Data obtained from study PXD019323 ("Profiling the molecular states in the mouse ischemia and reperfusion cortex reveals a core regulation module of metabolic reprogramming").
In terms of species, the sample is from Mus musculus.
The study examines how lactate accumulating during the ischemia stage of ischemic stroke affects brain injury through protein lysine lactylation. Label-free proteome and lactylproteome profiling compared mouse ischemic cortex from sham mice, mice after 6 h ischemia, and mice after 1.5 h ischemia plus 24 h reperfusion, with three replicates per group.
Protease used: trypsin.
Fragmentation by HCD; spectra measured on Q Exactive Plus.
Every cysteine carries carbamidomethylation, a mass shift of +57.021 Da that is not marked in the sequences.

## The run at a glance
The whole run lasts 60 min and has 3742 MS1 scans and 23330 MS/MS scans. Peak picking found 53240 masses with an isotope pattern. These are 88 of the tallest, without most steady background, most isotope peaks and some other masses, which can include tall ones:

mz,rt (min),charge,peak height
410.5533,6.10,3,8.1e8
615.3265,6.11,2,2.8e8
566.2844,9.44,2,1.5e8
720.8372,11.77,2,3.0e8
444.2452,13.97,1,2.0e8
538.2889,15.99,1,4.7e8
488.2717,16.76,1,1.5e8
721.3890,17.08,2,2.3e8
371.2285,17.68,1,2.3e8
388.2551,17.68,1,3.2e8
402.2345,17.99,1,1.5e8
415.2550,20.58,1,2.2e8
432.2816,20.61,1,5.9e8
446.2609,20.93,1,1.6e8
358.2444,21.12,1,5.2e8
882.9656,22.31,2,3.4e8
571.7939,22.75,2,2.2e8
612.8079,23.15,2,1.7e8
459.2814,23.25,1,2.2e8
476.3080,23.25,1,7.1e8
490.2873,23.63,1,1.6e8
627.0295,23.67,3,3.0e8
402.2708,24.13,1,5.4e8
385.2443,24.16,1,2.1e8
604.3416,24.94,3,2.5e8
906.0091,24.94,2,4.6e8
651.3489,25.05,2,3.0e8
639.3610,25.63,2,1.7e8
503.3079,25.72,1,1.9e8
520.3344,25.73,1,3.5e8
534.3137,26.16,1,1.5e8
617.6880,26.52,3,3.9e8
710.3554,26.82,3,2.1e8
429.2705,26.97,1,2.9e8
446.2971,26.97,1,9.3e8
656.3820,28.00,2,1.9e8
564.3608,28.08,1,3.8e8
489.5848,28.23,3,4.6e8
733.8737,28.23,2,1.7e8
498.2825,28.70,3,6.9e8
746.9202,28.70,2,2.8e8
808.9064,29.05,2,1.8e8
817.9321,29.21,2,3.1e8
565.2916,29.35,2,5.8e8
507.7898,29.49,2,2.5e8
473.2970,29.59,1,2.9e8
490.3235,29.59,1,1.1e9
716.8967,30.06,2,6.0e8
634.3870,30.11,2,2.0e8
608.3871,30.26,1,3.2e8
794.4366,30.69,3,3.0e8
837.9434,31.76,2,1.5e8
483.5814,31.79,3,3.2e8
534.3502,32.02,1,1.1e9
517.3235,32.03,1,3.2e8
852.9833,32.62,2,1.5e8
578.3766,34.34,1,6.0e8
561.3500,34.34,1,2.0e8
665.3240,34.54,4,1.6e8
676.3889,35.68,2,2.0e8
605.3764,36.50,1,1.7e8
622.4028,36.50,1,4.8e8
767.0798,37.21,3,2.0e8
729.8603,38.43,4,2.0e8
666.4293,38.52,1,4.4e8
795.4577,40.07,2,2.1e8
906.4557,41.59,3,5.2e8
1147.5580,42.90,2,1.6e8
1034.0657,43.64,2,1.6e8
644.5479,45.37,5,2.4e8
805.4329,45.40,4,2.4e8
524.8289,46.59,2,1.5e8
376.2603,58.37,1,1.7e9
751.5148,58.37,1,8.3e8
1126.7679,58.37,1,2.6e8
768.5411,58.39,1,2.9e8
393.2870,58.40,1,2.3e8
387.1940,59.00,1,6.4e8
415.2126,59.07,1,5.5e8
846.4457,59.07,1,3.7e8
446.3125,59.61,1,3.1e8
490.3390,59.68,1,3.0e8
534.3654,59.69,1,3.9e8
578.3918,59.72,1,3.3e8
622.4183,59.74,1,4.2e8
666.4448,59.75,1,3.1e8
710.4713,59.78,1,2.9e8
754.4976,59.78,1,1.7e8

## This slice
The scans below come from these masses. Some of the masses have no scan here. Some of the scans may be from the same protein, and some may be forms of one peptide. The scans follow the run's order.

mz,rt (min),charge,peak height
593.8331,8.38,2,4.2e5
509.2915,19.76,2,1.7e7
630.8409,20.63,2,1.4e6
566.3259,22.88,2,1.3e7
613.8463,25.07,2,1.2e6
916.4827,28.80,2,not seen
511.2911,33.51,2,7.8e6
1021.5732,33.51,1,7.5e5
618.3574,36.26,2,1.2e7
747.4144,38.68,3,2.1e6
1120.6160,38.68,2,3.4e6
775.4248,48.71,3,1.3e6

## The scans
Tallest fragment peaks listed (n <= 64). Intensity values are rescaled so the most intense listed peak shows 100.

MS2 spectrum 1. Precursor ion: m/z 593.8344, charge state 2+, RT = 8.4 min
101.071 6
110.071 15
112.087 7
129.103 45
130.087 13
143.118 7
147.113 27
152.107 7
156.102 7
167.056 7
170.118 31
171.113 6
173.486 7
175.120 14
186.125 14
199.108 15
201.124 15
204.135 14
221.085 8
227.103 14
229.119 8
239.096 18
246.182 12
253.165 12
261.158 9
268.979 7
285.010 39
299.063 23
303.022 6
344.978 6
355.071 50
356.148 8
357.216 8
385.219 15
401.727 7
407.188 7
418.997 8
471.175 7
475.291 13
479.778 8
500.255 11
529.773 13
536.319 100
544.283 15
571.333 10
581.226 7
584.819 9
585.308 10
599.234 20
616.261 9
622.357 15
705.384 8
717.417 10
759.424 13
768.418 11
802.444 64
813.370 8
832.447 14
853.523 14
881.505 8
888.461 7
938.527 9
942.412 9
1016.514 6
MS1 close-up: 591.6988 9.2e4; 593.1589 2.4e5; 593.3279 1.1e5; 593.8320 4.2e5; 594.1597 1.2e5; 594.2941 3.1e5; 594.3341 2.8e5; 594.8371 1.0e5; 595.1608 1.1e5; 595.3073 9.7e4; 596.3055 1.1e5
Rank 1: DLRPAGSK[+86.0368]TR (90%)
Identified fragments: immonium R-NH3 = 112.087; y1 = 175.120; a2 = 201.124; b2 = 229.119; b3 = 385.219; y7++ = 401.727; y8++ = 479.778; y9++ = 536.319; y7 = 802.444

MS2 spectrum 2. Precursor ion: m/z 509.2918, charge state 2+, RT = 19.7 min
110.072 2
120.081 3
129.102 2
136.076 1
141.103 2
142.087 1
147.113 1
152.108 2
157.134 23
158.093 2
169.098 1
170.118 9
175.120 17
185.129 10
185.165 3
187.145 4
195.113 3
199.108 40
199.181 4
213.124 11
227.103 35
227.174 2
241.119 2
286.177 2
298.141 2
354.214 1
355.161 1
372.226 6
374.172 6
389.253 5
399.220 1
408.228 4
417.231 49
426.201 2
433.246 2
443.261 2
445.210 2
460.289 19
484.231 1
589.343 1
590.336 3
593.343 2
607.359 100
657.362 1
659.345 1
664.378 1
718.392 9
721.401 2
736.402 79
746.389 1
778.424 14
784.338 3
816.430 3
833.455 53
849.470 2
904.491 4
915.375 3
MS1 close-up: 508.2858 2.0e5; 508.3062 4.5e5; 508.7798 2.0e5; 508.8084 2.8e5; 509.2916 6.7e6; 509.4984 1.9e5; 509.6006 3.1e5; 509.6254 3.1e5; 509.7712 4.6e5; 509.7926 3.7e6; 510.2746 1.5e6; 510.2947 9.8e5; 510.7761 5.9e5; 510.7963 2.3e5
Rank 1: LAPEFAK[+86.0368]R (90%)
Identified fragments: immonium F = 120.081; internal AP-CO = 141.103; a2 = 157.134; y1-NH3 = 158.093; internal AP = 169.098; y1 = 175.120; b2 = 185.129; internal PE-CO = 199.108; internal PE = 227.103; internal AK[+86.0368] = 286.177; internal APE = 298.141; y2-NH3 = 372.226; internal PEF = 374.172; y2 = 389.253; y6-H2O++ = 408.228; y6++ = 417.231; internal FAK[+86.0368] = 433.246; y3-NH3 = 443.261; internal APEF = 445.210; y3 = 460.289; y4-H2O = 589.343; y4-NH3 = 590.336; y4 = 607.359; internal PEFAK[+86.0368] = 659.345; y5-H2O = 718.392; y5 = 736.402; y6-NH3 = 816.430; y6 = 833.455; y7 = 904.491

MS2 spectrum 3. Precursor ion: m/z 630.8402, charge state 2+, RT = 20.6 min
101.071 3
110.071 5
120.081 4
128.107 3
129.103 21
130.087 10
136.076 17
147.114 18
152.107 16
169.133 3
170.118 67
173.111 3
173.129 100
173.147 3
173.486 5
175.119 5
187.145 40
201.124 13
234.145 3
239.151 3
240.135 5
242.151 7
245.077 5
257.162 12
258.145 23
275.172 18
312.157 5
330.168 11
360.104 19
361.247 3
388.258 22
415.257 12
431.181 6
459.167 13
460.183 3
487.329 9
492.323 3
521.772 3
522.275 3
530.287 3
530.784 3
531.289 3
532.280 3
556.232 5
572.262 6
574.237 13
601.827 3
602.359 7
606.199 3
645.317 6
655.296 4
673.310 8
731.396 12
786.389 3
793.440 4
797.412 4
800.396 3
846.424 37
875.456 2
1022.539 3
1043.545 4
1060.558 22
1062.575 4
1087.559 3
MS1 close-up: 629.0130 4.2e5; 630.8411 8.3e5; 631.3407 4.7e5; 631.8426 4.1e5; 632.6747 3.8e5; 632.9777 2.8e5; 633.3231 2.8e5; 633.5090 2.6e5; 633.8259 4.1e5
Rank 1: SLK[+86.0368]DEDVLQK (90%)
Identified fragments: immonium Q = 101.071; y1-H2O = 129.103; y1-NH3 = 130.087; y1 = 147.114; a2 = 173.129; b2 = 201.124; internal LQ = 242.151; internal DE = 245.077; y2-H2O = 257.162; y2-NH3 = 258.145; y2 = 275.172; b5++ = 330.168; internal DED = 360.104; y3 = 388.258; b3 = 415.257; y4 = 487.329; y8-H2O++ = 521.772; y8-NH3++ = 522.275; b4 = 530.287; y8++ = 530.784; y8++ isotope = 531.289; internal K[+86.0368]DED = 574.237; y5 = 602.359; y6 = 731.396; y7 = 846.424; y8 = 1060.558

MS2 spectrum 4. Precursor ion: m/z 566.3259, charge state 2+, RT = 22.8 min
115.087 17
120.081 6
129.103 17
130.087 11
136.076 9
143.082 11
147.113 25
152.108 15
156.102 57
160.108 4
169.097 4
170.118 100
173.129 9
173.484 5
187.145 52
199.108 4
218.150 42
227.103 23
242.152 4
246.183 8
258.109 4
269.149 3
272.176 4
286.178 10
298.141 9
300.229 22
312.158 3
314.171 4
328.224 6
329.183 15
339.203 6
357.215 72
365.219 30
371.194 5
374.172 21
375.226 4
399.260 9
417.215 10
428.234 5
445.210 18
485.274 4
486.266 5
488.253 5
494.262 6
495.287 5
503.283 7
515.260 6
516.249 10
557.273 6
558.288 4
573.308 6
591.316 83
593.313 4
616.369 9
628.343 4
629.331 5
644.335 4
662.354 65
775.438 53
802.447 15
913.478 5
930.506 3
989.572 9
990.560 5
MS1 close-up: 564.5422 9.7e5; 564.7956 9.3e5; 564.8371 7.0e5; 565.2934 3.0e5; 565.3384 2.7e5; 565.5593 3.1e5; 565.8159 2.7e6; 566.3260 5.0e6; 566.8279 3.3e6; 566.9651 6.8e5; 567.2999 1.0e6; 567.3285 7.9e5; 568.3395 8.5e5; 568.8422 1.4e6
Rank 1: AAK[+86.0368]LAPEFAK (90%)
Identified fragments: a2 = 115.087; immonium F = 120.081; y1-H2O = 129.103; y1-NH3 = 130.087; b2 = 143.082; y1 = 147.113; internal AP = 169.097; internal PE-CO = 199.108; y2 = 218.150; internal PE = 227.103; internal AK[+86.0368] = 286.178; internal APE = 298.141; internal K[+86.0368]L-CO = 300.229; internal K[+86.0368]L = 328.224; b3-H2O = 339.203; b3 = 357.215; y3 = 365.219; internal PEF = 374.172; internal AK[+86.0368]L = 399.260; internal APEF = 445.210; y4 = 494.262; y8++ = 495.287; y5-H2O = 573.308; y5 = 591.316; y6 = 662.354; y7 = 775.438; y8 = 989.572

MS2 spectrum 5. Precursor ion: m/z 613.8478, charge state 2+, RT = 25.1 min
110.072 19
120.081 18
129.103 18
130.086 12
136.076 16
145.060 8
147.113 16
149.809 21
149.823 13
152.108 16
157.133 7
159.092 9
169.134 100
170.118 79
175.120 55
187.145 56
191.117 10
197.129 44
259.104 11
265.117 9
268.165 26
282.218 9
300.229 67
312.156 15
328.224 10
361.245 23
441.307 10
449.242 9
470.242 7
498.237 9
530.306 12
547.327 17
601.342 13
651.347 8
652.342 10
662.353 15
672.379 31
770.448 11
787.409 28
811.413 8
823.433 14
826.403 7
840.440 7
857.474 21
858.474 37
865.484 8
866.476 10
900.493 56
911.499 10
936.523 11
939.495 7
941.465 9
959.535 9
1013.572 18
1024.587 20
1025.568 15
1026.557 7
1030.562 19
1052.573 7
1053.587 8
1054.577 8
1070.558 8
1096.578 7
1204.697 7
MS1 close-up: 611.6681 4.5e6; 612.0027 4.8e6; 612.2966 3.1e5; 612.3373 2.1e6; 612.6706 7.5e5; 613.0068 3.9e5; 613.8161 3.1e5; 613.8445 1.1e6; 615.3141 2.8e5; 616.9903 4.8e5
Rank 1: PVATPVDWK[+86.0368]K (90%)
Identified fragments: y1-H2O = 129.103; y1-NH3 = 130.086; y1 = 147.113; immonium W = 159.092; a2 = 169.134; b2 = 197.129; b3 = 268.165; internal PVD = 312.156; y2 = 361.245; internal PVDW = 498.237; y3-NH3 = 530.306; y3 = 547.327; y4 = 662.353; y6 = 858.474; y7 = 959.535; y8 = 1030.562

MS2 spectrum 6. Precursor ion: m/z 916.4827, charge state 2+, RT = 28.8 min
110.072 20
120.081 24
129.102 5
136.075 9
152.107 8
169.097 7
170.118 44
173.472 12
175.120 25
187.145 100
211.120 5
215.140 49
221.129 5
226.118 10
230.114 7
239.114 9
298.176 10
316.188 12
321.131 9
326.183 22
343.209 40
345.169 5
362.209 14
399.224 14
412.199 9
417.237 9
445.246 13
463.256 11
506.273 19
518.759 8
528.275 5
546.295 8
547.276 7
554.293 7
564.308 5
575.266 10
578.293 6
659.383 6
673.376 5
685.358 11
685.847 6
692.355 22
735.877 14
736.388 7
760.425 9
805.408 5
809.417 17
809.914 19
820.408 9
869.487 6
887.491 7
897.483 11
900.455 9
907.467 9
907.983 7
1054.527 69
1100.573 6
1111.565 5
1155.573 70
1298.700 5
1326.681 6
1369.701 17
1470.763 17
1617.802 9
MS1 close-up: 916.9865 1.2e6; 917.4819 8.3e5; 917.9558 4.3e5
Rank 1: TLFTK[+86.0368]THPQWYPAR (90%)
Identified fragments: immonium H = 110.072; immonium F = 120.081; immonium Y = 136.075; internal PA = 169.097; y1 = 175.120; a2 = 187.145; internal TH-CO = 211.120; b2 = 215.140; internal PQ = 226.118; internal TH = 239.114; internal TK[+86.0368]-H2O = 298.176; internal TK[+86.0368] = 316.188; y3-NH3 = 326.183; y3 = 343.209; b3 = 362.209; internal TK[+86.0368]T-H2O = 399.224; internal PQW = 412.199; internal TK[+86.0368]T = 417.237; b4-H2O = 445.246; b4 = 463.256; y4 = 506.273; internal TK[+86.0368]TH = 554.293; internal FTK[+86.0368]T = 564.308; internal PQWY = 575.266; y9++ = 578.293; b5-H2O = 659.383; y10++ = 685.358; y5 = 692.355; y11++ = 735.877; b6-H2O = 760.425; y12++ = 809.417; y12++ isotope = 809.914; y6 = 820.408; b7-H2O = 897.483; precursor-H2O++ = 907.467; y8 = 1054.527; y9 = 1155.573; a10 = 1298.700; b10 = 1326.681; y10 = 1369.701; y11 = 1470.763; y12 = 1617.802

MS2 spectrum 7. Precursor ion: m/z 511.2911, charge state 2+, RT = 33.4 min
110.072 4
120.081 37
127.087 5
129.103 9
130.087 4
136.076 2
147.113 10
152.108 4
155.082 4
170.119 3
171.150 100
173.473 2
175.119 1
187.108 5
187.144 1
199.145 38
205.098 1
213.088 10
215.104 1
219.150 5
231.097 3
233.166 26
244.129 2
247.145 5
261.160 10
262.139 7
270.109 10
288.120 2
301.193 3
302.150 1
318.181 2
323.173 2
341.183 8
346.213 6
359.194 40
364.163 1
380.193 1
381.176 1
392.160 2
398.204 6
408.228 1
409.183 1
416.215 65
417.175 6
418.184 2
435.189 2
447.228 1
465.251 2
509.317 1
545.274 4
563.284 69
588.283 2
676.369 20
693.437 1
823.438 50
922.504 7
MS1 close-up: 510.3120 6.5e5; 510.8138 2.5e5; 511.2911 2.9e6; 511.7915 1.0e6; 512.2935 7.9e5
Rank 1: VVFIFGPDK (99%)
Identified fragments: immonium F = 120.081; internal GP-CO = 127.087; y1-H2O = 129.103; y1-NH3 = 130.087; y1 = 147.113; internal GP = 155.082; a2 = 171.150; b2 = 199.145; internal FG = 205.098; internal PD = 213.088; internal VF-CO = 219.150; internal FI-CO = 233.166; y2-H2O = 244.129; internal VF = 247.145; internal FI = 261.160; y2 = 262.139; internal GPD = 270.109; internal FGP = 302.150; internal IFG = 318.181; y3-H2O = 341.183; b3 = 346.213; y3 = 359.194; y4-H2O = 398.204; internal FIF = 408.228; y4 = 416.215; internal FGPD = 417.175; internal FIFG = 465.251; y5-H2O = 545.274; y5 = 563.284; y6 = 676.369; y7 = 823.438; y8 = 922.504

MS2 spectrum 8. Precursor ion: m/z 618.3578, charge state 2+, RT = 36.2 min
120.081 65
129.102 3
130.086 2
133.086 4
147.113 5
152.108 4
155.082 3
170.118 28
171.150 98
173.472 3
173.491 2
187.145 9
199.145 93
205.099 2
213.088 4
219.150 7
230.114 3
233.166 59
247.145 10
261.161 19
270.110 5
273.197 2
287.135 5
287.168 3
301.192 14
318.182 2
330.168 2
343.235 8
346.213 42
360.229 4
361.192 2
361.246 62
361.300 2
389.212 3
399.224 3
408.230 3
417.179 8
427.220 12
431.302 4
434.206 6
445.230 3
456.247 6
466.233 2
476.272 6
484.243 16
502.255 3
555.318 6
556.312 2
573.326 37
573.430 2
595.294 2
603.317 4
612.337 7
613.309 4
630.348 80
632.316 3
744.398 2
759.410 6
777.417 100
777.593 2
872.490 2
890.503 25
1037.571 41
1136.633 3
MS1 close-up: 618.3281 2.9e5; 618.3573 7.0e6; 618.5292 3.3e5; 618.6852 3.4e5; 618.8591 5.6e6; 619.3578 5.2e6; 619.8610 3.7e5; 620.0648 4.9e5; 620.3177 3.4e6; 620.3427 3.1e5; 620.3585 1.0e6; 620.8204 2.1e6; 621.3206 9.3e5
Compared with scan 7, this peptide measures about 214.13 Da heavier. The peaks in common include scan 7's b2, b3 and y1. Moved by the same mass: scan 7's y2 to 476.272 (y3 here), y3 to 573.326 (y4 here), y4 to 630.348 (y5 here), y5 to 777.417 (y6 here), y6 to 890.503 (y7 here).
Rank 1: VVFIFGPDK[+86.0368]K (90%)
Identified fragments: immonium F = 120.081; y1-H2O = 129.102; y1-NH3 = 130.086; y1 = 147.113; internal GP = 155.082; a2 = 171.150; b2 = 199.145; internal FG = 205.099; internal PD = 213.088; internal VF-CO = 219.150; internal FI-CO = 233.166; internal VF = 247.145; internal FI = 261.161; internal GPD = 270.110; internal IFG = 318.182; internal DK[+86.0368] = 330.168; y2-H2O = 343.235; b3 = 346.213; internal VFI = 360.229; y2 = 361.246; y6++ = 389.212; internal FIF = 408.230; internal FGPD = 417.179; internal PDK[+86.0368] = 427.220; y3 = 476.272; internal GPDK[+86.0368] = 484.243; y4-H2O = 555.318; y4 = 573.326; y5-H2O = 612.337; y5 = 630.348; y6-H2O = 759.410; y6 = 777.417; y7-H2O = 872.490; y7 = 890.503; y8 = 1037.571; y9 = 1136.633

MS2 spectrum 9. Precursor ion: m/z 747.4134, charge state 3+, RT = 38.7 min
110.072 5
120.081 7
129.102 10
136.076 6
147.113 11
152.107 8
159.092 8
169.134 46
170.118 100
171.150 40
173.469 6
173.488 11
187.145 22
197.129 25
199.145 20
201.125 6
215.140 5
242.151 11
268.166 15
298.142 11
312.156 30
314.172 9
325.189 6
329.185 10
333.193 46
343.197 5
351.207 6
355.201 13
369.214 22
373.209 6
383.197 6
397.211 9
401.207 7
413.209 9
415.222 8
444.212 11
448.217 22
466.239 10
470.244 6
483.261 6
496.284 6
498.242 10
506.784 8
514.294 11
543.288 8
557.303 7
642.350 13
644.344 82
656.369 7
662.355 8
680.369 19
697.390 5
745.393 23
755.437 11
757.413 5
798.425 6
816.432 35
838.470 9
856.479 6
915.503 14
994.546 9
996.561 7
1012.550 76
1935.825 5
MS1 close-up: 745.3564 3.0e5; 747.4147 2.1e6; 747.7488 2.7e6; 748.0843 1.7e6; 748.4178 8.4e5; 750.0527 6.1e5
Rank 1: VVDSLQLTGTK[+86.0368]PVATPVDWK (90%)
Identified fragments: y1-H2O = 129.102; y1 = 147.113; immonium W = 159.092; internal PV-CO = 169.134; a2 = 171.150; internal LT-CO = 187.145; internal PV = 197.129; b2 = 199.145; internal SL = 201.125; internal LT = 215.140; internal LQ = 242.151; internal PVA = 268.166; internal PVD = 312.156; b3 = 314.172; internal QLT-H2O = 325.189; internal SLQ = 329.185; y2 = 333.193; internal QLT = 343.197; internal PVAT = 369.214; a4 = 373.209; b4-H2O = 383.197; b4 = 401.207; internal TPVD = 413.209; internal VDSL = 415.222; internal DSLQ = 444.212; y3 = 448.217; b5-H2O = 496.284; y9++ = 506.784; b5 = 514.294; b6 = 642.350; y5 = 644.344; y6 = 745.393; b7 = 755.437; y7-H2O = 798.425; y7 = 816.432; b8-H2O = 838.470; b8 = 856.479; y8 = 915.503; y9-H2O = 994.546; b10-H2O = 996.561; y9 = 1012.550

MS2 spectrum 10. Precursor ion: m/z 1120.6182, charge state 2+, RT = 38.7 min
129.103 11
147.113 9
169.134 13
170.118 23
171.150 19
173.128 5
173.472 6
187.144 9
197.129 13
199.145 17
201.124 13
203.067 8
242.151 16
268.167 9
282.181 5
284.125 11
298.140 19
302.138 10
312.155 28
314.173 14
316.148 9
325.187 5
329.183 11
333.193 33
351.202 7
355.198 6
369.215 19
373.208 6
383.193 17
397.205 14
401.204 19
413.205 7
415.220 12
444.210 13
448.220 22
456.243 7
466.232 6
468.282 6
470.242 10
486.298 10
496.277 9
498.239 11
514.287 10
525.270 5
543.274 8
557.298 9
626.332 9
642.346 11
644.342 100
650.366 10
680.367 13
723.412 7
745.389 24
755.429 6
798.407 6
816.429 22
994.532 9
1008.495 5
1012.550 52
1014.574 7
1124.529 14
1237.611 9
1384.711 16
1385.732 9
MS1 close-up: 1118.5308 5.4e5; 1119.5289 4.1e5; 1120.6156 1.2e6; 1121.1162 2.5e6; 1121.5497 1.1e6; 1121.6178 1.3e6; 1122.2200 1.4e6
The same neutral mass as scan 9, at another charge and at about the same time. The peaks in common include that scan's b7, y1, y2, y3, y5, y6, y7 and y9.
Rank 1: VVDSLQLTGTK[+86.0368]PVATPVDWK (90%)
Identified fragments: y1-H2O = 129.103; y1 = 147.113; internal PV-CO = 169.134; a2 = 171.150; internal SL-CO = 173.128; internal PV = 197.129; b2 = 199.145; internal SL = 201.124; internal DS = 203.067; internal LQ = 242.151; internal PVA = 268.167; internal VDS-H2O = 284.125; internal VDS = 302.138; internal PVD = 312.155; b3 = 314.173; internal SLQ = 329.183; y2 = 333.193; internal PVAT = 369.215; a4 = 373.208; b4-H2O = 383.193; b4 = 401.204; internal TPVD = 413.205; internal VDSL = 415.220; internal DSLQ = 444.210; y3 = 448.220; b5-H2O = 496.277; internal PVDW = 498.239; b5 = 514.287; y5-H2O = 626.332; b6 = 642.346; y5 = 644.342; y6 = 745.389; b7 = 755.429; y7 = 816.429; y9-H2O = 994.532; y9 = 1012.550

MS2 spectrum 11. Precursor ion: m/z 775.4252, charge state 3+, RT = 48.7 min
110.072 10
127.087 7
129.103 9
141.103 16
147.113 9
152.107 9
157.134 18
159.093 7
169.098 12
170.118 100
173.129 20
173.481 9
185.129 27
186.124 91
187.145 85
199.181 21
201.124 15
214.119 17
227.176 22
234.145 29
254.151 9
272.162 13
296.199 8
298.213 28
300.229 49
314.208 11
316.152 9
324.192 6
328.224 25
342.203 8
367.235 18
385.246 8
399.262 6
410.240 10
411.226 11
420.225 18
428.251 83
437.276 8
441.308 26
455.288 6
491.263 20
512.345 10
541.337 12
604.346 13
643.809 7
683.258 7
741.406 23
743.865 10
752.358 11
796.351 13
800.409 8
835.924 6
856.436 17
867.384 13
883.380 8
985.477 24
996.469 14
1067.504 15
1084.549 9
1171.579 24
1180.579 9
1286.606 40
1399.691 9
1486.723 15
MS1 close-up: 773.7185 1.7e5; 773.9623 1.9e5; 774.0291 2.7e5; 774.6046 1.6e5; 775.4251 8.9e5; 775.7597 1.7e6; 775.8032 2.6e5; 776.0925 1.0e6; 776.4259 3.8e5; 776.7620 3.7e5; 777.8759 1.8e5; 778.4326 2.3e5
Rank 1: NVK[+86.0368]LIALSIDSVEDHLAWSK (90%)
Identified fragments: immonium H = 110.072; y1-H2O = 129.103; y1 = 147.113; internal IA-CO = 157.134; immonium W = 159.093; internal LS-CO = 173.129; internal IA = 185.129; a2 = 186.124; internal LI-CO = 199.181; internal LS = 201.124; b2 = 214.119; internal LI = 227.176; y2 = 234.145; internal ALS-H2O = 254.151; internal ALS = 272.162; internal LIA = 298.213; internal K[+86.0368]L-CO = 300.229; internal VK[+86.0368] = 314.208; internal SID = 316.152; internal K[+86.0368]L = 328.224; internal IALS = 385.246; b3-H2O = 410.240; b3-NH3 = 411.226; y3 = 420.225; b3 = 428.251; internal K[+86.0368]LI = 441.308; y4 = 491.263; internal K[+86.0368]LIA = 512.345; b4 = 541.337; y5 = 604.346; y11++ = 643.809; y6 = 741.406; y13++ = 743.865; y14++ = 800.409; y15++ = 835.924; y7 = 856.436; y8 = 985.477; y9 = 1084.549; y10 = 1171.579; y11 = 1286.606; y12 = 1399.691; y13 = 1486.723

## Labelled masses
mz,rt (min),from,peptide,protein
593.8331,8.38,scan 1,DLRPAGSK[+86.0368]TR,Tecr
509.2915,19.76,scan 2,LAPEFAK[+86.0368]R,Prdx6
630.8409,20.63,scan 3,SLK[+86.0368]DEDVLQK,Tecr
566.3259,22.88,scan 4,AAK[+86.0368]LAPEFAK,Prdx6
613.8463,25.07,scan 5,PVATPVDWK[+86.0368]K,Prdx6
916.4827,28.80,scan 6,TLFTK[+86.0368]THPQWYPAR,Tecr
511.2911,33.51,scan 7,VVFIFGPDK,Prdx6
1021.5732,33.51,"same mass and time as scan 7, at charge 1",VVFIFGPDK,Prdx6
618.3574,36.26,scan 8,VVFIFGPDK[+86.0368]K,Prdx6
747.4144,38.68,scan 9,VVDSLQLTGTK[+86.0368]PVATPVDWK,Prdx6
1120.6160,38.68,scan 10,VVDSLQLTGTK[+86.0368]PVATPVDWK,Prdx6
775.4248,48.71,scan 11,NVK[+86.0368]LIALSIDSVEDHLAWSK,Prdx6

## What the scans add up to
- Scans 1, 3 and 6: 3 peptides of Very-long-chain enoyl-CoA reductase (Tecr, Q9CY27). These scans cover residues 34-47, 58-67 and 217-226 of its 308 residues.
- Scans 2, 4, 5, 7, 8, 9, 10 and 11: 7 peptides of Peroxiredoxin-6 (Prdx6, O08709). These scans cover residues 54-84, 133-142 and 163-183 of its 224 residues.